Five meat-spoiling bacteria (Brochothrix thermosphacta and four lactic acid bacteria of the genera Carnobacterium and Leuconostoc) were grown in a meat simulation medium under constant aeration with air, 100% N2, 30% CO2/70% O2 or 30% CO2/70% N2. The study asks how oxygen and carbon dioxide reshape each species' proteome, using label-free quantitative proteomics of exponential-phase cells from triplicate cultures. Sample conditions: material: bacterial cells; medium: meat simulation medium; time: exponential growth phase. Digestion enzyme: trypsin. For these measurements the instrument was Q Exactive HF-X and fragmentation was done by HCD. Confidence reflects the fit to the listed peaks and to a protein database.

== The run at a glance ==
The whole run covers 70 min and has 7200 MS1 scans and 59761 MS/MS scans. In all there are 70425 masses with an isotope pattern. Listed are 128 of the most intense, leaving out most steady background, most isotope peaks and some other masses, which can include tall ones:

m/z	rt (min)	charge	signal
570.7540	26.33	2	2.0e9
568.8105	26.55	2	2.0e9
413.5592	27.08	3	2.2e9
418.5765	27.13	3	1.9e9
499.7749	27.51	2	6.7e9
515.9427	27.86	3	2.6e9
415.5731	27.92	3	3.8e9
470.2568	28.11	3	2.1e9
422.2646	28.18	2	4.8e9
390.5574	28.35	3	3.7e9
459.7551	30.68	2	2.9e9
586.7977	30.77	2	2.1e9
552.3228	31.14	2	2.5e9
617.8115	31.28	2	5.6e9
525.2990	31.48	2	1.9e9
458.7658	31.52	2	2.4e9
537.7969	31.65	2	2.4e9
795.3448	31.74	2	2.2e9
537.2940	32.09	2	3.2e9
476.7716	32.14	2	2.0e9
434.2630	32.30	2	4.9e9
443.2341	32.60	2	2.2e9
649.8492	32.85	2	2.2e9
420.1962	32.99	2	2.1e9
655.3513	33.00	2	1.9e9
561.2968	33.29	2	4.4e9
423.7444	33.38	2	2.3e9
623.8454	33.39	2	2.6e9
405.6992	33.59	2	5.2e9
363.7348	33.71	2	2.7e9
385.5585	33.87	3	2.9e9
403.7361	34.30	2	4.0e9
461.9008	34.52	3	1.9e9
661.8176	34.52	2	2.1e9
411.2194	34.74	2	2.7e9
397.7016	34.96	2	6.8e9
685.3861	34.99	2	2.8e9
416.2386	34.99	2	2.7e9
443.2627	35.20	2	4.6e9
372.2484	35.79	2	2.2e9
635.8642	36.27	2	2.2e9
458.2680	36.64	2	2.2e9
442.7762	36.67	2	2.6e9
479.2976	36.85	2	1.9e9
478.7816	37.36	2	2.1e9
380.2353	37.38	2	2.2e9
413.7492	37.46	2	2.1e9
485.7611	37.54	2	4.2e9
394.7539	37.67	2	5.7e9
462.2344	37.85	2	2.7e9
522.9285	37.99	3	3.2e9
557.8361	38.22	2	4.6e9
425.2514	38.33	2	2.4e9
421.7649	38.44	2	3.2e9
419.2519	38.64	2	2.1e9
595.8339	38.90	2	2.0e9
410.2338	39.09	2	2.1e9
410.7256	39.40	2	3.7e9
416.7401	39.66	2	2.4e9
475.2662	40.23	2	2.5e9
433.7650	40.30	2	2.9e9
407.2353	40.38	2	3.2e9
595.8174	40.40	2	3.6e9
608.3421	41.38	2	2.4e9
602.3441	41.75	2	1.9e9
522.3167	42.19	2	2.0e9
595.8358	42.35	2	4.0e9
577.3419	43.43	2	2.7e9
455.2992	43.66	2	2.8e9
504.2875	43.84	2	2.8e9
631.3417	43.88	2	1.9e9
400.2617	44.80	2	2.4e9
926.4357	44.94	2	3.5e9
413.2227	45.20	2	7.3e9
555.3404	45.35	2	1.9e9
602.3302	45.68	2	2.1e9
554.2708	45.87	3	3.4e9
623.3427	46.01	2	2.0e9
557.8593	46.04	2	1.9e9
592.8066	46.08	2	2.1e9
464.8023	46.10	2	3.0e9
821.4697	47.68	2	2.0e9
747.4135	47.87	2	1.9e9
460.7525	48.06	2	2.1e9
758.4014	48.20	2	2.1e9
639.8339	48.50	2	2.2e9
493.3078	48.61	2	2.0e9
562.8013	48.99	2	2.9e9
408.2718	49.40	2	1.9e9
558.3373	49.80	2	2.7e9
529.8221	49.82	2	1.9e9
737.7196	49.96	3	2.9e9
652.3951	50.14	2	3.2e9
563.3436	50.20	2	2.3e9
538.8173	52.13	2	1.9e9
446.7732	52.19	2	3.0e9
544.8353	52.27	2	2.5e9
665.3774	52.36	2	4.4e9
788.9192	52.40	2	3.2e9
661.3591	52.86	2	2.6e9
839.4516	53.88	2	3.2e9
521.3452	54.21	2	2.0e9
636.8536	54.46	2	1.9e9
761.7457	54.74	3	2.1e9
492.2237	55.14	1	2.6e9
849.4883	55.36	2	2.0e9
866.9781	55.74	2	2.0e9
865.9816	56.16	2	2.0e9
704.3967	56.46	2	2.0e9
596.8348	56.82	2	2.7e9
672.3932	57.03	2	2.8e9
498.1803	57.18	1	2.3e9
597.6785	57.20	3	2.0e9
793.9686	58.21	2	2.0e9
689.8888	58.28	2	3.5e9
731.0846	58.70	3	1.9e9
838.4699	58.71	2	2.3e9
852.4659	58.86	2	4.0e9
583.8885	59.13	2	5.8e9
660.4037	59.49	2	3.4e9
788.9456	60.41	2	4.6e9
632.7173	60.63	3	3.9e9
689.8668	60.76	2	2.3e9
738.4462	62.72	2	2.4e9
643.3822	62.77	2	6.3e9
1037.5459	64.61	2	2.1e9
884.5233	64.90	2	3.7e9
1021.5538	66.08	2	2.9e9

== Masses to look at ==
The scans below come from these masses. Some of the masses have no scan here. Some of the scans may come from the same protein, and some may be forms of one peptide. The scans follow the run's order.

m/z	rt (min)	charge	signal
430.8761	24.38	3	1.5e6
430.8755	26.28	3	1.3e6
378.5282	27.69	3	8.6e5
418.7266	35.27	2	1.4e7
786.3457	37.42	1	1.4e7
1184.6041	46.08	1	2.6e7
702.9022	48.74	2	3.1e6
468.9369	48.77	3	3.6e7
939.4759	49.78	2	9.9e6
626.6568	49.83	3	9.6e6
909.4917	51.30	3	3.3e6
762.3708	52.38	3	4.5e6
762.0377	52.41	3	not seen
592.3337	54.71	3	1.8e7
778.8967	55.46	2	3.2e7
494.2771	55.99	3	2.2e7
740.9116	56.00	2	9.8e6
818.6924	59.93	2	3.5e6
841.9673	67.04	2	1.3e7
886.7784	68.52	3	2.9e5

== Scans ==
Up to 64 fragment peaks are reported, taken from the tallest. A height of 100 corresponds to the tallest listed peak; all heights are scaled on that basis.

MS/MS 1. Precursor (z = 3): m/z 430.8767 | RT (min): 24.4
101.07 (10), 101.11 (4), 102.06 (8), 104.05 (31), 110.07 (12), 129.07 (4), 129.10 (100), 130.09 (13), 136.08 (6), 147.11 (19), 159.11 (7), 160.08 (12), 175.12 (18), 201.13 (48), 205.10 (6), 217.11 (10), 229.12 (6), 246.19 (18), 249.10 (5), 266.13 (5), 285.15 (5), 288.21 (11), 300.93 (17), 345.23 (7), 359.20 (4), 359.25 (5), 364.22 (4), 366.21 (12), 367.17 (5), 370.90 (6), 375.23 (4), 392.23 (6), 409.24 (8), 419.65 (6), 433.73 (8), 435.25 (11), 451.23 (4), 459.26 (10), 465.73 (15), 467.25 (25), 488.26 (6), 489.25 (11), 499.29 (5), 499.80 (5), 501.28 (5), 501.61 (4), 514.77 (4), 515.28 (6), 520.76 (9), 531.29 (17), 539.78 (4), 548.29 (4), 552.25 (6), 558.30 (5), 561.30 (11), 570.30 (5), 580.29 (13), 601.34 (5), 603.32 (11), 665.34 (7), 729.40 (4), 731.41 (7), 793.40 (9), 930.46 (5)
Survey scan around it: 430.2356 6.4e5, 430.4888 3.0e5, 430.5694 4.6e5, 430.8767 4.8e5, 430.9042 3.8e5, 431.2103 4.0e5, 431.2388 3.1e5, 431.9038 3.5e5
Call: MTQHQIEM(ox)TR (very high)
Source protein: 2-succinyl-5-enolpyruvyl-6-hydroxy-3-cyclohexene-1-carboxylate synthase (menD, A0A1D2LSD9)
Ions assigned:
m/z 175.12: y1
m/z 552.25: y4
m/z 665.34: y5
m/z 793.40: y6
m/z 930.46: y7
m/z 465.73: y7²⁺
m/z 580.29: y9²⁺
m/z 601.34: y5-CH4SO
m/z 729.40: y6-CH4SO
m/z 433.73: y7-CH4SO²⁺
m/z 520.76: y8-H2O²⁺
m/z 548.29: y9-CH4SO²⁺
m/z 205.10: a2
m/z 101.07: immonium Q
m/z 102.06: immonium E
m/z 104.05: immonium M
m/z 110.07: immonium H

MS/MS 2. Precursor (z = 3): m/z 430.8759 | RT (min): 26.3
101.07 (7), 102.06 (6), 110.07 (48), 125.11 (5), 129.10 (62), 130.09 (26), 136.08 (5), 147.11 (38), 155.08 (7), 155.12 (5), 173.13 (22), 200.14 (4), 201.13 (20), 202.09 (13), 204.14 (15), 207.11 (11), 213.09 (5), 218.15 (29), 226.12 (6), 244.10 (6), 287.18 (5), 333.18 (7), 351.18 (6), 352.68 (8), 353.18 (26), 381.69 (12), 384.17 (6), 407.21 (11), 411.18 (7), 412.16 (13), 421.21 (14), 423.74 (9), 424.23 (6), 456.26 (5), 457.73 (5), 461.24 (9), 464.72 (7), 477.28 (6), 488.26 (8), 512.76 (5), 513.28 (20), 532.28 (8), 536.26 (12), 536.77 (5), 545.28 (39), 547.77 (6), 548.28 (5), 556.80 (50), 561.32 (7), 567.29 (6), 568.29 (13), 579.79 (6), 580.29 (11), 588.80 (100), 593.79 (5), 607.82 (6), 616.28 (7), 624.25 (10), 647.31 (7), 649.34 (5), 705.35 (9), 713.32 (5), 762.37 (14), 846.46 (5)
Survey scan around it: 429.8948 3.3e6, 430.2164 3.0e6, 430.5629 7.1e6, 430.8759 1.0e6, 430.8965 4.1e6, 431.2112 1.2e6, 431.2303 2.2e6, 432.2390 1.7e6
Call: M(ox)TQHQIEMTR (high)
Source protein: 2-succinyl-5-enolpyruvyl-6-hydroxy-3-cyclohexene-1-carboxylate synthase (menD, A0A1D2LSD9)
Ions assigned:
m/z 407.21: y3
m/z 536.26: y4
m/z 649.34: y5
m/z 457.73: y7²⁺
m/z 512.76: y8-H2O²⁺
m/z 624.25: b5-H2O
m/z 110.07: immonium H

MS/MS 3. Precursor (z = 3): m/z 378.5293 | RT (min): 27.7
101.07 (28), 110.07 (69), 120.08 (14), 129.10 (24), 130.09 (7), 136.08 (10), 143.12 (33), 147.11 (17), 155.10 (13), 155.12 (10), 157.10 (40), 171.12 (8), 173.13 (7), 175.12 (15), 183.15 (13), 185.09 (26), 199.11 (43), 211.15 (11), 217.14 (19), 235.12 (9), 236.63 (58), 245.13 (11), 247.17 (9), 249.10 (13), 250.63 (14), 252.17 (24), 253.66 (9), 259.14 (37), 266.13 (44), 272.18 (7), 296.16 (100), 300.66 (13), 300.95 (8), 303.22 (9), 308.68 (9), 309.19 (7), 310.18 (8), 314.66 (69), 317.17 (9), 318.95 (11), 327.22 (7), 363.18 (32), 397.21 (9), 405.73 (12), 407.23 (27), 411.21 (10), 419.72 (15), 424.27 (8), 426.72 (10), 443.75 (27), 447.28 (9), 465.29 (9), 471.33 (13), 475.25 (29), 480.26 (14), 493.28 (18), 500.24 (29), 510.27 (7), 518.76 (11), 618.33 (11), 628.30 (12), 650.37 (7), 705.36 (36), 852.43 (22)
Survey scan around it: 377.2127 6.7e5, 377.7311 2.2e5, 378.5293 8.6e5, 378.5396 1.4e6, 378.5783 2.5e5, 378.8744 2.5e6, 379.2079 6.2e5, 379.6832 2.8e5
Call: PSPFSGEEKR (very high)
Source protein: 2-succinyl-5-enolpyruvyl-6-hydroxy-3-cyclohexene-1-carboxylate synthase (menD, A0A1D2LSD9)
Ions assigned:
m/z 175.12: y1
m/z 303.22: y2
m/z 618.33: y5
m/z 705.36: y6
m/z 852.43: y7
m/z 426.72: y7²⁺
m/z 475.25: y8²⁺
m/z 317.17: y8³⁺
m/z 518.76: y9²⁺
m/z 185.09: b2
m/z 411.21: b4-H2O
m/z 157.10: a2
m/z 120.08: immonium F

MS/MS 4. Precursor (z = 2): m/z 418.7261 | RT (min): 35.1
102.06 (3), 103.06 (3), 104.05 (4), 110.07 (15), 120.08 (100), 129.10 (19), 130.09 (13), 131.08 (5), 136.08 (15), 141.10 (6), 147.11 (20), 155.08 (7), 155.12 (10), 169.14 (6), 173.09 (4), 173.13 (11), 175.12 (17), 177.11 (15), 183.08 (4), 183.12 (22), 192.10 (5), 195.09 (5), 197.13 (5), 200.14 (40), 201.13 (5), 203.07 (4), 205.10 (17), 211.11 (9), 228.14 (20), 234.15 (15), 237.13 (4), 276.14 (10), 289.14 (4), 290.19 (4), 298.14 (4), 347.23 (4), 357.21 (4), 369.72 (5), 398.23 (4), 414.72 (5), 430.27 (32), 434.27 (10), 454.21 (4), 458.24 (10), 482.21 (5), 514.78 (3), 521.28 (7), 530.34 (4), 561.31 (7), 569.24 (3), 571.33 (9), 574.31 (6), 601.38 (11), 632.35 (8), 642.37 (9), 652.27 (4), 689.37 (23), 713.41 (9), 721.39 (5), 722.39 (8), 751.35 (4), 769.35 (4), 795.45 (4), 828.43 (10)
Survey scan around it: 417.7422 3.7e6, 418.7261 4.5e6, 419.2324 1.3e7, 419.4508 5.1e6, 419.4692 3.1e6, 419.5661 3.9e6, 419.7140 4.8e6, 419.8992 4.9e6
Call: FGAMPVSK (very high)
Source protein: 2-succinyl-5-enolpyruvyl-6-hydroxy-3-cyclohexene-1-carboxylate synthase (menD, A0A1D2LSD9)
Ions assigned:
m/z 147.11: y1
m/z 234.15: y2
m/z 430.27: y4
m/z 561.31: y5
m/z 632.35: y6
m/z 689.37: y7
m/z 205.10: b2
m/z 276.14: b3
m/z 129.10: y1-H2O
m/z 130.09: y1-NH3
m/z 177.11: a2
m/z 104.05: immonium M
m/z 120.08: immonium F
Another precursor seems to contribute: INLSDAAHSTVK (3+), giving b2 228.14, y3 347.23, y4 434.27, y5 571.33, y6 642.37, y7 713.41, y8 828.43

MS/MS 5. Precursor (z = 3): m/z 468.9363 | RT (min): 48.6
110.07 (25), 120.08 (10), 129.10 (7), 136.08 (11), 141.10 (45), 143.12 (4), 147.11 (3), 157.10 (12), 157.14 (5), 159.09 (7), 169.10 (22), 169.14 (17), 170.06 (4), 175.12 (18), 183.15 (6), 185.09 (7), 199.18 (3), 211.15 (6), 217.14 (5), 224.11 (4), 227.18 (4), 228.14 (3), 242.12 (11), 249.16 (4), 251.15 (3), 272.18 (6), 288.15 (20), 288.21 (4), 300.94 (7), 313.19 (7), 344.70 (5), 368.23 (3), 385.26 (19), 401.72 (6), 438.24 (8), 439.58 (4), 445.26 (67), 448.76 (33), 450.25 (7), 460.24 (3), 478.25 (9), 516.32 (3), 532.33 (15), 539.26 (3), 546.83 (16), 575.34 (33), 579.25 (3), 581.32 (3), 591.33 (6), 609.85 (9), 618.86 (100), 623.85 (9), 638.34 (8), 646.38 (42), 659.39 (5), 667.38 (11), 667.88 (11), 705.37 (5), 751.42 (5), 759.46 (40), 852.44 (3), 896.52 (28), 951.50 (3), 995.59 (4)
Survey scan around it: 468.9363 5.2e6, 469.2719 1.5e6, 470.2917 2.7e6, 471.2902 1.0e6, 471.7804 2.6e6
Call: APSGPVHLNFPLR (very high)
Source protein: 2-succinyl-5-enolpyruvyl-6-hydroxy-3-cyclohexene-1-carboxylate synthase (menD, A0A1D2LSD9)
Ions assigned:
m/z 175.12: y1
m/z 288.21: y2
m/z 385.26: y3
m/z 532.33: y4
m/z 646.38: y5
m/z 759.46: y6
m/z 896.52: y7
m/z 448.76: y7²⁺
m/z 995.59: y8
m/z 546.83: y9²⁺
m/z 575.34: y10²⁺
m/z 618.86: y11²⁺
m/z 667.38: y12²⁺
m/z 445.26: y12³⁺
m/z 169.10: b2
m/z 368.23: y3-NH3
m/z 609.85: y11-H2O²⁺
m/z 141.10: a2
m/z 228.14: a3
m/z 157.10: internal PS-CO
m/z 183.15: internal PL-CO
m/z 185.09: internal PS
m/z 211.15: internal PL
m/z 224.11: internal PSG-H2O
m/z 242.12: internal PSG
m/z 251.15: internal HL
m/z 438.24: internal PSGPV
m/z 110.07: immonium H
m/z 120.08: immonium F
m/z 667.88: y12²⁺ isotope

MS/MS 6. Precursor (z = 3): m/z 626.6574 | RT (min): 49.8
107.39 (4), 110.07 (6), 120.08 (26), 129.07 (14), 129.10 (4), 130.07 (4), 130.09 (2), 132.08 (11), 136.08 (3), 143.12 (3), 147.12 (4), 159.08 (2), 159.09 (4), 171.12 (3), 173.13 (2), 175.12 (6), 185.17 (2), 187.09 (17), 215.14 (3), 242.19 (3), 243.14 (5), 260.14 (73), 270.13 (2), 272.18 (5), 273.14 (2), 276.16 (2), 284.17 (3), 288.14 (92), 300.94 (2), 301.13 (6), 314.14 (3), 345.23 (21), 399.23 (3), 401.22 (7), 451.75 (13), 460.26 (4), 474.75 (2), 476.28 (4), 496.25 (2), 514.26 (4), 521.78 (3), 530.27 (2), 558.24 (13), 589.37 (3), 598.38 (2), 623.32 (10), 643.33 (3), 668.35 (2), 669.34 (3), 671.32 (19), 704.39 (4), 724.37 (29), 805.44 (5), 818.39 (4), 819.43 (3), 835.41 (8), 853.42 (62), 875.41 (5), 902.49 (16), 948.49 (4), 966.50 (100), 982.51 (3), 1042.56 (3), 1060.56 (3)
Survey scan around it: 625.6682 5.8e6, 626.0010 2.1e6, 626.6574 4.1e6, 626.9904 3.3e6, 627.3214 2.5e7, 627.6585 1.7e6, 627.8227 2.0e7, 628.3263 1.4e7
Call: HYEQLFGTPTDISIEK (very high)
Source protein: 2-succinyl-5-enolpyruvyl-6-hydroxy-3-cyclohexene-1-carboxylate synthase (menD, A0A1D2LSD9)
Ions assigned:
m/z 147.12: y1
m/z 276.16: y2
m/z 476.28: y4
m/z 589.37: y5
m/z 704.39: y6
m/z 805.44: y7
m/z 902.49: y8
m/z 451.75: y8²⁺
m/z 1060.56: y10
m/z 301.13: b2
m/z 558.24: b4
m/z 671.32: b5
m/z 818.39: b6
m/z 875.41: b7
m/z 129.10: y1-H2O
m/z 130.09: y1-NH3
m/z 1042.56: y10-H2O
m/z 521.78: y10-H2O²⁺
m/z 273.14: a2
m/z 643.33: a5
m/z 314.14: internal PTD
m/z 110.07: immonium H
m/z 120.08: immonium F
m/z 136.08: immonium Y
Another precursor seems to contribute: TWIETYDGLR (2+), giving y1 175.12, b2 288.14, y3 345.23, b3 401.22, y4 460.26, b4 530.27, y5 623.32, y6 724.37, y7 853.42, y8 966.50

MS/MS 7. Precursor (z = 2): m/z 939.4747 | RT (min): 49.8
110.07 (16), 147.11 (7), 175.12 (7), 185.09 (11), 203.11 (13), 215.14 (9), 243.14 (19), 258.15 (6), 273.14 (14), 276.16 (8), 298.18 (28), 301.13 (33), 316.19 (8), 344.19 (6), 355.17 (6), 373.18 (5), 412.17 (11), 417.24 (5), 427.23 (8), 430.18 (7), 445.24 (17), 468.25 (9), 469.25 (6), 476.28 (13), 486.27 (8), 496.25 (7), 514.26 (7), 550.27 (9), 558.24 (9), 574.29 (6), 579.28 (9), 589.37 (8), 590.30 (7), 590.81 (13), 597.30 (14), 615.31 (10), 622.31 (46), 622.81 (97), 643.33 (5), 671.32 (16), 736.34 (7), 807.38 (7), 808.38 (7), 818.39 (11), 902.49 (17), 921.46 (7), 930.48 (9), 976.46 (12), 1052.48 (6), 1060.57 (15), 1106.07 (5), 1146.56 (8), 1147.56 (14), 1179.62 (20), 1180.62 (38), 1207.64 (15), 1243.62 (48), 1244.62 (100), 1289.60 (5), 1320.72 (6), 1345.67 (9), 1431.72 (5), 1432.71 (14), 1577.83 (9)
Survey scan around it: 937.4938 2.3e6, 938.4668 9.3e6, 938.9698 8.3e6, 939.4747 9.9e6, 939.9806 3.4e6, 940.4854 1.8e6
The same neutral mass as scan 6, at another charge and at about the same time. The peaks in common include scan 6's b4, b5, b6, y1, y2, y4, y8 and y10.
Call: HYEQLFGTPTDISIEK (high)
Source protein: 2-succinyl-5-enolpyruvyl-6-hydroxy-3-cyclohexene-1-carboxylate synthase (menD, A0A1D2LSD9)
Ions assigned:
m/z 147.11: y1
m/z 276.16: y2
m/z 476.28: y4
m/z 902.49: y8
m/z 1060.57: y10
m/z 1207.64: y11
m/z 1320.72: y12
m/z 1577.83: y14
m/z 301.13: b2
m/z 430.18: b3
m/z 558.24: b4
m/z 671.32: b5
m/z 818.39: b6
m/z 976.46: b8
m/z 1289.60: b11
m/z 258.15: y2-H2O
m/z 412.17: b3-H2O
m/z 273.14: a2
m/z 643.33: a5
m/z 930.48: precursor-H2O²⁺
m/z 427.23: internal PTDI
m/z 514.26: internal PTDIS
m/z 110.07: immonium H
Another precursor seems to contribute: TTLESTPPELAADIM(ox)DR (2+), giving b2 203.11, b3 316.19, b4 445.24, y4 550.27, y6 736.34, y7 807.38, y10 1146.56, y11 1243.62

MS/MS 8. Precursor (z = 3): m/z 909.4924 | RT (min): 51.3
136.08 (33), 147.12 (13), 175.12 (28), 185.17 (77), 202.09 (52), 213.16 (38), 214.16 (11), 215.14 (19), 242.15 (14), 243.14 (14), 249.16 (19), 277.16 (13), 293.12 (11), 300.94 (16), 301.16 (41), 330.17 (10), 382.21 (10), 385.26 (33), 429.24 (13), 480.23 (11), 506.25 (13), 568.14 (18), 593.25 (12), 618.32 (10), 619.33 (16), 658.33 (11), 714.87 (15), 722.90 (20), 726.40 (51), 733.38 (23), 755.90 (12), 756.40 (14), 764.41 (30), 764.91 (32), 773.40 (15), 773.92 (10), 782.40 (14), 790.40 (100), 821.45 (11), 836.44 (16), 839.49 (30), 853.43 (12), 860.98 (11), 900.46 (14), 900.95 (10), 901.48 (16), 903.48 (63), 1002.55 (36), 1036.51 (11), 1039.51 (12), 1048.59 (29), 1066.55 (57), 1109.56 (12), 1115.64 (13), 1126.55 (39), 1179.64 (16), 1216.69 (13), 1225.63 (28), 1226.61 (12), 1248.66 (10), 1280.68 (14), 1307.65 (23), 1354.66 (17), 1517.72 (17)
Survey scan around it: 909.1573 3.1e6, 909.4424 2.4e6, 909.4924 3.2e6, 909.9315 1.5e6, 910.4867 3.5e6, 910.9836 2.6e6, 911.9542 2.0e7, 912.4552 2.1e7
Call: VISELQQHLPNNATLYIGNSM(ox)PIR selected as M+2 (high)
Source protein: 2-succinyl-5-enolpyruvyl-6-hydroxy-3-cyclohexene-1-carboxylate synthase (menD, A0A1D2LSD9)
Ions assigned:
m/z 175.12: y1
m/z 385.26: y3
m/z 619.33: y5
m/z 733.38: y6
m/z 790.40: y7
m/z 903.48: y8
m/z 1066.55: y9
m/z 1179.64: y10
m/z 1280.68: y11
m/z 213.16: b2
m/z 429.24: b4
m/z 1048.59: b9
m/z 722.90: b13²⁺
m/z 726.40: y7-CH4SO
m/z 839.49: y8-CH4SO
m/z 1002.55: y9-CH4SO
m/z 1115.64: y10-CH4SO
m/z 1216.69: y11-CH4SO
m/z 764.41: b14-H2O²⁺
m/z 764.91: b14-NH3²⁺
m/z 821.45: b15-NH3²⁺
m/z 185.17: a2
m/z 202.09: internal NS
m/z 214.16: internal LQ-CO
m/z 215.14: internal TL
m/z 242.15: internal LQ
m/z 243.14: internal EL
m/z 249.16: internal LY-CO
m/z 277.16: internal LY
m/z 330.17: internal ISE
m/z 136.08: immonium Y

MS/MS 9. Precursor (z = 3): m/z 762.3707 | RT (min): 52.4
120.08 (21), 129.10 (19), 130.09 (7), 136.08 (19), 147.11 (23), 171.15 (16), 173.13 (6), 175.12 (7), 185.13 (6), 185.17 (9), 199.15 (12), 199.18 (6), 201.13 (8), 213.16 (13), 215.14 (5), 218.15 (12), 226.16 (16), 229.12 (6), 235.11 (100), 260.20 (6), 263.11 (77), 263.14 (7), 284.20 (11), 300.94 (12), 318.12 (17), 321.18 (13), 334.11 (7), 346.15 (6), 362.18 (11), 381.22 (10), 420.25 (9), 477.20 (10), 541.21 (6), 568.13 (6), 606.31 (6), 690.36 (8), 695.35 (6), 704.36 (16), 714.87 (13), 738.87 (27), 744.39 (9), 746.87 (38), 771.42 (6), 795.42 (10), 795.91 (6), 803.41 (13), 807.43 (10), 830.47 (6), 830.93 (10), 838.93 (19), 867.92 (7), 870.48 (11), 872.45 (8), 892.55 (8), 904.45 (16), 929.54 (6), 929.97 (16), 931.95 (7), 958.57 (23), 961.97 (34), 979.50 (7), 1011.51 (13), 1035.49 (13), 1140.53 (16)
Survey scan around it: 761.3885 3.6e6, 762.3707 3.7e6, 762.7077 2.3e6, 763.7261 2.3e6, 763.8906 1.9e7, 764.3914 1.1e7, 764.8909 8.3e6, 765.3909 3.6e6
Call: DFVDMALPEDRPEM(ox)LQYAK selected as M+1 (moderate); DFVDM(ox)ALPEDRPEMLQYAK selected as M+1 (very low); DFVDMALP(ox)EDRPEMLQYAK selected as M+1 (very low)
Source protein: 2-succinyl-5-enolpyruvyl-6-hydroxy-3-cyclohexene-1-carboxylate synthase (menD, A0A1D2LSD9)
Ions assigned (first sequence):
m/z 147.11: y1
m/z 218.15: y2
m/z 381.22: y3
m/z 746.87: y12²⁺
m/z 803.41: y13²⁺
m/z 838.93: y14²⁺
m/z 904.45: y15²⁺
m/z 961.97: y16²⁺
m/z 1011.51: y17²⁺
m/z 263.11: b2
m/z 362.18: b3
m/z 129.10: y1-H2O
m/z 130.09: y1-NH3
m/z 201.13: y2-NH3
m/z 714.87: y12-CH4SO²⁺
m/z 771.42: y13-CH4SO²⁺
m/z 872.45: y15-CH4SO²⁺
m/z 929.97: y16-CH4SO²⁺
m/z 979.50: y17-CH4SO²⁺
m/z 235.11: a2
m/z 185.13: internal AL
m/z 318.12: internal DMA
m/z 346.15: internal VDM
m/z 120.08: immonium F
m/z 136.08: immonium Y

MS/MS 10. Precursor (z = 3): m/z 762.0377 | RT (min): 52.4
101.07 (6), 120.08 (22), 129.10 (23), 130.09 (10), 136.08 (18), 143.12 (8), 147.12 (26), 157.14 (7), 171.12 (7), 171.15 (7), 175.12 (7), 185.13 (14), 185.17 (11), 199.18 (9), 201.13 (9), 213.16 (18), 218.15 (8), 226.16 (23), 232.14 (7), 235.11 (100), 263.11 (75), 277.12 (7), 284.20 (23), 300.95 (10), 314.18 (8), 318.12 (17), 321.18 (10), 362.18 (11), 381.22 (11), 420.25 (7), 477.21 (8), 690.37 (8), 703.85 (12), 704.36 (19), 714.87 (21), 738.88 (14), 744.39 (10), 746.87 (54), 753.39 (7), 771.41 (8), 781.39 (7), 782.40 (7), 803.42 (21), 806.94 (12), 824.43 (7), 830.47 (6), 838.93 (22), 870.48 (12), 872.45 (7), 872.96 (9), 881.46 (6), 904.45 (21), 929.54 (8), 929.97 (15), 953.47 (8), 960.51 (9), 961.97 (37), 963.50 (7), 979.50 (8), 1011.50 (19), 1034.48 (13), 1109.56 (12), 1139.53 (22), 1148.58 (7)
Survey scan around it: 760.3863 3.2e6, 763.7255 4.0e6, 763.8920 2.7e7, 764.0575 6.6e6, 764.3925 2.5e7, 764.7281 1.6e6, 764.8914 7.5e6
Call: DFVDMALPEDRPEM(ox)LQYAK (very high)
Source protein: 2-succinyl-5-enolpyruvyl-6-hydroxy-3-cyclohexene-1-carboxylate synthase (menD, A0A1D2LSD9)
Ions assigned:
m/z 147.12: y1
m/z 218.15: y2
m/z 381.22: y3
m/z 746.87: y12²⁺
m/z 803.42: y13²⁺
m/z 838.93: y14²⁺
m/z 904.45: y15²⁺
m/z 961.97: y16²⁺
m/z 1011.50: y17²⁺
m/z 263.11: b2
m/z 362.18: b3
m/z 477.21: b4
m/z 129.10: y1-H2O
m/z 130.09: y1-NH3
m/z 201.13: y2-NH3
m/z 714.87: y12-CH4SO²⁺
m/z 771.41: y13-CH4SO²⁺
m/z 806.94: y14-CH4SO²⁺
m/z 872.45: y15-CH4SO²⁺
m/z 929.97: y16-CH4SO²⁺
m/z 979.50: y17-CH4SO²⁺
m/z 235.11: a2
m/z 157.14: internal AL-CO
m/z 185.13: internal AL
m/z 318.12: internal DMA
m/z 101.07: immonium Q
m/z 120.08: immonium F
m/z 136.08: immonium Y
m/z 872.96: y15-CH4SO²⁺ isotope

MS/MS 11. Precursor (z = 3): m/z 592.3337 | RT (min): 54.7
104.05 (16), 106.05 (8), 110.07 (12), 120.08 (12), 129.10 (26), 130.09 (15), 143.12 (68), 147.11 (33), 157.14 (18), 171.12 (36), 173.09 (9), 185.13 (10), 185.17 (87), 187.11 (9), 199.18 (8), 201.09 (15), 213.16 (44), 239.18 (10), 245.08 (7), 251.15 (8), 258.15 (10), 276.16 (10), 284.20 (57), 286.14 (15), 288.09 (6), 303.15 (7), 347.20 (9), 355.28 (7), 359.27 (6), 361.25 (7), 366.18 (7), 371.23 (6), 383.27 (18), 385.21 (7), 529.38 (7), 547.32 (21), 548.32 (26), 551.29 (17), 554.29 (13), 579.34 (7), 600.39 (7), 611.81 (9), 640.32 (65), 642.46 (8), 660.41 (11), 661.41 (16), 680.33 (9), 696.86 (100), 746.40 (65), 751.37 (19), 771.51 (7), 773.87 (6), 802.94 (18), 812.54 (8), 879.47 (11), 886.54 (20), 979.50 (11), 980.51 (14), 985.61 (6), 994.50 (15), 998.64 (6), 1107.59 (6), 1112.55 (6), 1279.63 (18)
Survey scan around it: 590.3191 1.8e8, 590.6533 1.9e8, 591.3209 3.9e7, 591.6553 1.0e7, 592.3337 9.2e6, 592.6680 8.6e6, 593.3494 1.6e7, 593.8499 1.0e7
Call: GLIVIGDLDKAEGFAEK (very high)
Source protein: 2-succinyl-5-enolpyruvyl-6-hydroxy-3-cyclohexene-1-carboxylate synthase (menD, A0A1D2LSD9)
Ions assigned:
m/z 147.11: y1
m/z 276.16: y2
m/z 347.20: y3
m/z 551.29: y5
m/z 680.33: y6
m/z 751.37: y7
m/z 879.47: y8
m/z 994.50: y9
m/z 1107.59: y10
m/z 554.29: y10²⁺
m/z 611.81: y11²⁺
m/z 1279.63: y12
m/z 640.32: y12²⁺
m/z 696.86: y13²⁺
m/z 746.40: y14²⁺
m/z 802.94: y15²⁺
m/z 171.12: b2
m/z 284.20: b3
m/z 383.27: b4
m/z 129.10: y1-H2O
m/z 130.09: y1-NH3
m/z 258.15: y2-H2O
m/z 143.12: a2
m/z 355.28: a4
m/z 173.09: internal AE-CO
m/z 185.17: internal IV-CO
m/z 201.09: internal AE
m/z 213.16: internal IV
m/z 286.14: internal IGD
m/z 385.21: internal VIGD
m/z 120.08: immonium F

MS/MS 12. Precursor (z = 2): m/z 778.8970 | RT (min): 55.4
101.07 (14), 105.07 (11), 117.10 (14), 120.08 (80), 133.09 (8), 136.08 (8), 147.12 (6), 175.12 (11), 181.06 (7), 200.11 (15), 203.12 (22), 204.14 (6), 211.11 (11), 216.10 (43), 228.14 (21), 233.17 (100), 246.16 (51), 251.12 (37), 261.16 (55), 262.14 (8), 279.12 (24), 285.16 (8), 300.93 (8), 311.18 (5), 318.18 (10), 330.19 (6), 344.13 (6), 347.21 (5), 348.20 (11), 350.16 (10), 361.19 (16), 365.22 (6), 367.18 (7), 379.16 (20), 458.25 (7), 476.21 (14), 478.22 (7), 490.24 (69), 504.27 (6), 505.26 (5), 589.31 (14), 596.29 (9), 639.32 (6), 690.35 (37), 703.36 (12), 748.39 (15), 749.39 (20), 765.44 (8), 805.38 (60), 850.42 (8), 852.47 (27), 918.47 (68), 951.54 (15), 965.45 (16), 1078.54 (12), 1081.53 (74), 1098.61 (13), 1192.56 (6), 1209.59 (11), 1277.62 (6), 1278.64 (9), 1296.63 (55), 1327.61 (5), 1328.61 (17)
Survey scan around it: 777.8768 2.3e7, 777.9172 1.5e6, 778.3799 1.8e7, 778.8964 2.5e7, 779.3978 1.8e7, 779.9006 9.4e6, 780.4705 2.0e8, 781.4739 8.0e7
Call: FLSQYLDTLDDAR (very high)
Source protein: 2-succinyl-5-enolpyruvyl-6-hydroxy-3-cyclohexene-1-carboxylate synthase (menD, A0A1D2LSD9)
Ions assigned:
m/z 175.12: y1
m/z 246.16: y2
m/z 361.19: y3
m/z 589.31: y5
m/z 690.35: y6
m/z 805.38: y7
m/z 918.47: y8
m/z 1081.53: y9
m/z 1209.59: y10
m/z 1296.63: y11
m/z 261.16: b2
m/z 348.20: b3
m/z 639.32: b5
m/z 1192.56: y10-NH3
m/z 596.29: y10-H2O²⁺
m/z 330.19: b3-H2O
m/z 458.25: b4-H2O
m/z 233.17: a2
m/z 216.10: internal SQ
m/z 379.16: internal SQY
m/z 101.07: immonium Q
m/z 120.08: immonium F
m/z 136.08: immonium Y
Another precursor seems to contribute: VQGFENMPFWNGK (2+), giving y1 147.12, b2 228.14, b3 285.16, y3 318.18, y4 504.27, y6 748.39

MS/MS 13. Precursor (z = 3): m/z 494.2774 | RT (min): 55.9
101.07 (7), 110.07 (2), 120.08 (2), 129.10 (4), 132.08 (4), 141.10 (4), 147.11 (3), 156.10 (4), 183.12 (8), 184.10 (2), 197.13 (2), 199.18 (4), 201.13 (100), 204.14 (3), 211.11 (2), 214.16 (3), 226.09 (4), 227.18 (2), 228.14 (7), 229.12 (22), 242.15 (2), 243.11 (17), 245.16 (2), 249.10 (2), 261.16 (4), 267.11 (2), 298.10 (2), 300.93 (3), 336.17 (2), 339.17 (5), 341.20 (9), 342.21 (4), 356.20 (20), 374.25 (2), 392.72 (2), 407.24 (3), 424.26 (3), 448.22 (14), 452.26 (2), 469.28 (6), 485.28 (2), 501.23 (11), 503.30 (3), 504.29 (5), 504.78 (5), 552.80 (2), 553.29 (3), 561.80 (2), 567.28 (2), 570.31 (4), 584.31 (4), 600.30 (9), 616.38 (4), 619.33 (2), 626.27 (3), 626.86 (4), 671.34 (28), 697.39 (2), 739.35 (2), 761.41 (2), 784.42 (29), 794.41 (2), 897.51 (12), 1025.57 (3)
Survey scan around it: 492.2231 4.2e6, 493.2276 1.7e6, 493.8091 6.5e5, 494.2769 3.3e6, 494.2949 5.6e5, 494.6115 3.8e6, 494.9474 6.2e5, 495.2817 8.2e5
Call: DLLNQIIAVC(cam)HGK (very high)
Source protein: 2-succinyl-5-enolpyruvyl-6-hydroxy-3-cyclohexene-1-carboxylate synthase (menD, A0A1D2LSD9)
Ions assigned:
m/z 147.11: y1
m/z 204.14: y2
m/z 341.20: y3
m/z 501.23: y4
m/z 600.30: y5
m/z 671.34: y6
m/z 336.17: y6²⁺
m/z 784.42: y7
m/z 392.72: y7²⁺
m/z 897.51: y8
m/z 1025.57: y9
m/z 570.31: y10²⁺
m/z 626.86: y11²⁺
m/z 229.12: b2
m/z 342.21: b3
m/z 584.31: b5
m/z 697.39: b6
m/z 129.10: y1-H2O
m/z 504.78: y9-NH3²⁺
m/z 561.80: y10-NH3²⁺
m/z 211.11: b2-H2O
m/z 567.28: b5-NH3
m/z 201.13: a2
m/z 199.18: internal LL-CO
m/z 214.16: internal QI-CO
m/z 227.18: internal LL
m/z 228.14: internal LN
m/z 242.15: internal QI
m/z 243.11: internal NQ
m/z 298.10: internal C(cam)H
m/z 356.20: internal LNQ
m/z 469.28: internal LLNQ
m/z 101.07: immonium Q
m/z 110.07: immonium H

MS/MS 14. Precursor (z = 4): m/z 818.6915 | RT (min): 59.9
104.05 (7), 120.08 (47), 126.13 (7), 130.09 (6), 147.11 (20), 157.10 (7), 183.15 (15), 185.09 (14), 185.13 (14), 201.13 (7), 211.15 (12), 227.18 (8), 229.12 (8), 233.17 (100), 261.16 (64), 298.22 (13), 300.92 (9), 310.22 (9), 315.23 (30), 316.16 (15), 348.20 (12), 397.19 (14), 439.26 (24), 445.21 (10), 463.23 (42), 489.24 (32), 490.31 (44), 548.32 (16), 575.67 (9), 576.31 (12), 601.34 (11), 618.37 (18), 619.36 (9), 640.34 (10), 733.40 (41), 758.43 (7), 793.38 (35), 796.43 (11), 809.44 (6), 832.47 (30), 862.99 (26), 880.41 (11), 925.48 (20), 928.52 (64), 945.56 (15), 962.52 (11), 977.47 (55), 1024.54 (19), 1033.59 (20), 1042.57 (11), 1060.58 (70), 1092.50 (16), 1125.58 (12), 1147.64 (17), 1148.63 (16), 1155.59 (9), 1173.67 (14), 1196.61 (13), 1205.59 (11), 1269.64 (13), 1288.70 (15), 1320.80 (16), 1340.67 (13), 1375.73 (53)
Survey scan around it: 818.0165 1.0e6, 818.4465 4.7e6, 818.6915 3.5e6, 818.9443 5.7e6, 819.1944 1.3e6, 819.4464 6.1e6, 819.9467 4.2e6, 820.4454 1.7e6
Call: APSGPVHLNFPLRQPLMPILDPSPFSGEEK selected as M+1 (high)
Source protein: 2-succinyl-5-enolpyruvyl-6-hydroxy-3-cyclohexene-1-carboxylate synthase (menD, A0A1D2LSD9)
Ions assigned:
m/z 147.11: y1
m/z 793.38: y7
m/z 397.19: y7²⁺
m/z 880.41: y8
m/z 977.47: y9
m/z 489.24: y9²⁺
m/z 1092.50: y10
m/z 1205.59: y11
m/z 862.99: b16²⁺
m/z 575.67: b16³⁺
m/z 928.52: b17²⁺
m/z 1033.59: b19²⁺
m/z 1147.64: b21²⁺
m/z 130.09: y1-NH3
m/z 439.26: internal PILD
m/z 104.05: immonium M
m/z 120.08: immonium F

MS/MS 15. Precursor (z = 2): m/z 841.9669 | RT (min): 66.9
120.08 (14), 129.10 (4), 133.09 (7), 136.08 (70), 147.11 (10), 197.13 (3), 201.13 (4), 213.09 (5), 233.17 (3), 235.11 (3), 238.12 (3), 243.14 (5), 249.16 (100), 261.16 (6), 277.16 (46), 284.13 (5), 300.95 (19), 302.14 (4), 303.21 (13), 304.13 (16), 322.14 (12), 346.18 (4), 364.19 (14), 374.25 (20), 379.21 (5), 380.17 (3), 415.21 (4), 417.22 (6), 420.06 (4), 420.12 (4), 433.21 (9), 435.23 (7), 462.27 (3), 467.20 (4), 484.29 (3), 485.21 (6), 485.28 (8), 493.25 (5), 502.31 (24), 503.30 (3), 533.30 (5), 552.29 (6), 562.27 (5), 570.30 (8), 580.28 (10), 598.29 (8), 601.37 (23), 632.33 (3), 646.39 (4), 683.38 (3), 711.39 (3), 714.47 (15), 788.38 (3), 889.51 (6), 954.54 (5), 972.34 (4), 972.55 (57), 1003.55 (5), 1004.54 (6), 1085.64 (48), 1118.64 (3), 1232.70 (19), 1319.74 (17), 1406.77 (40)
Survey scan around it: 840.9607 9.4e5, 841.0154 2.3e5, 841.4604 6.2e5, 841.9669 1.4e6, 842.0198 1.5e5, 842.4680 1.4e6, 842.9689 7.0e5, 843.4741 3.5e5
Call: YLSSFIEELVQAGVK (very high)
Source protein: 2-succinyl-5-enolpyruvyl-6-hydroxy-3-cyclohexene-1-carboxylate synthase (menD, A0A1D2LSD9)
Ions assigned:
m/z 147.11: y1
m/z 303.21: y3
m/z 374.25: y4
m/z 502.31: y5
m/z 601.37: y6
m/z 714.47: y7
m/z 972.55: y9
m/z 1085.64: y10
m/z 1232.70: y11
m/z 1319.74: y12
m/z 1406.77: y13
m/z 277.16: b2
m/z 364.19: b3
m/z 598.29: b5
m/z 129.10: y1-H2O
m/z 485.28: y5-NH3
m/z 954.54: y9-H2O
m/z 346.18: b3-H2O
m/z 433.21: b4-H2O
m/z 580.28: b5-H2O
m/z 249.16: a2
m/z 570.30: a5
m/z 201.13: internal LS
m/z 233.17: internal FI-CO
m/z 235.11: internal SF
m/z 243.14: internal IE
m/z 261.16: internal FI
m/z 304.13: internal SSF-H2O
m/z 322.14: internal SSF
m/z 435.23: internal LSSF
m/z 120.08: immonium F
m/z 136.08: immonium Y

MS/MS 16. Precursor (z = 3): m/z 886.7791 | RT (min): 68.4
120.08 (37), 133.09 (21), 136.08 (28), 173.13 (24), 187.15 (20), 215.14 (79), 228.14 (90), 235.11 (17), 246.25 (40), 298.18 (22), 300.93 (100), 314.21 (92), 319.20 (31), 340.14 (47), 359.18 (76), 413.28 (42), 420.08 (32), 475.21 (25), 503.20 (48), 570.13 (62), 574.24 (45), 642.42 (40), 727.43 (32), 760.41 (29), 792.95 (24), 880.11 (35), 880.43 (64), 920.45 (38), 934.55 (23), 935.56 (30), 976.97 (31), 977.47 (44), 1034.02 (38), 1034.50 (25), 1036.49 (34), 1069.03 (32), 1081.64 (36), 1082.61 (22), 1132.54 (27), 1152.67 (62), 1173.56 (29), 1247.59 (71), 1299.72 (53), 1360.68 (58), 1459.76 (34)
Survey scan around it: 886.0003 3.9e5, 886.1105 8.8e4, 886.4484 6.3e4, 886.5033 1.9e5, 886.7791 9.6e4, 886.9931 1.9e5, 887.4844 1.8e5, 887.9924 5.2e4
Call: QPMYALIGDVTFFHDMNGLLMSR selected as M+2 (moderate); Q(deam)PMYALIGDVTFFHDMNGLLMSR selected as M+1 (very low)
Source protein: 2-succinyl-5-enolpyruvyl-6-hydroxy-3-cyclohexene-1-carboxylate synthase (menD, A0A1D2LSD9)
Ions assigned (first sequence):
m/z 1036.49: y9
m/z 1173.56: y10
m/z 920.45: y16²⁺
m/z 976.97: y17²⁺
m/z 1069.03: y19²⁺
m/z 1132.54: b20²⁺
m/z 340.14: b3-NH3
m/z 503.20: b4-NH3
m/z 574.24: b5-NH3
m/z 880.43: precursor-NH3³⁺
m/z 120.08: immonium F
m/z 136.08: immonium Y

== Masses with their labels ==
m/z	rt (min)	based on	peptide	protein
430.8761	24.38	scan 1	MTQHQIEM(ox)TR	menD
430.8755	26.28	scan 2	M(ox)TQHQIEMTR	menD
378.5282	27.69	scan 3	PSPFSGEEKR	menD
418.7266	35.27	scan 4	FGAMPVSK	menD
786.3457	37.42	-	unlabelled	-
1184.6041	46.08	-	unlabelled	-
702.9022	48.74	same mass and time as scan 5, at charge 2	APSGPVHLNFPLR	menD
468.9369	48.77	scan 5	APSGPVHLNFPLR	menD
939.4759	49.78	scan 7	HYEQLFGTPTDISIEK	menD
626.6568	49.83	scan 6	HYEQLFGTPTDISIEK	menD
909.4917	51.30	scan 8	VISELQQHLPNNATLYIGNSM(ox)PIR selected as M+2	menD
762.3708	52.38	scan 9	DFVDMALPEDRPEM(ox)LQYAK selected as M+1 (site uncertain)	menD
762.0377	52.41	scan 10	DFVDMALPEDRPEM(ox)LQYAK	menD
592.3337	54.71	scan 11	GLIVIGDLDKAEGFAEK	menD
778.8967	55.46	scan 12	FLSQYLDTLDDAR	menD
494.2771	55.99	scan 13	DLLNQIIAVC(cam)HGK	menD
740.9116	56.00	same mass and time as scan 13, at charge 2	DLLNQIIAVC(cam)HGK	menD
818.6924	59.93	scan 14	APSGPVHLNFPLRQPLMPILDPSPFSGEEK selected as M+1	menD
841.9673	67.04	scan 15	YLSSFIEELVQAGVK	menD
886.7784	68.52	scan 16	QPMYALIGDVTFFHDMNGLLMSR selected as M+2 (uncertain)	menD

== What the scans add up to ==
- Scans 1, 2, 3, 4, 5, 6, 7, 8, 9, 10, 11, 12, 13, 14, 15 and 16: 13 peptides of 2-succinyl-5-enolpyruvyl-6-hydroxy-3-cyclohexene-1-carboxylate synthase (menD, A0A1D2LSD9). These scans cover residues 1-25, 133-151, 164-194, 209-221, 223-239, 294-314, 389-412, 451-473 and 503-518 of its 581 residues.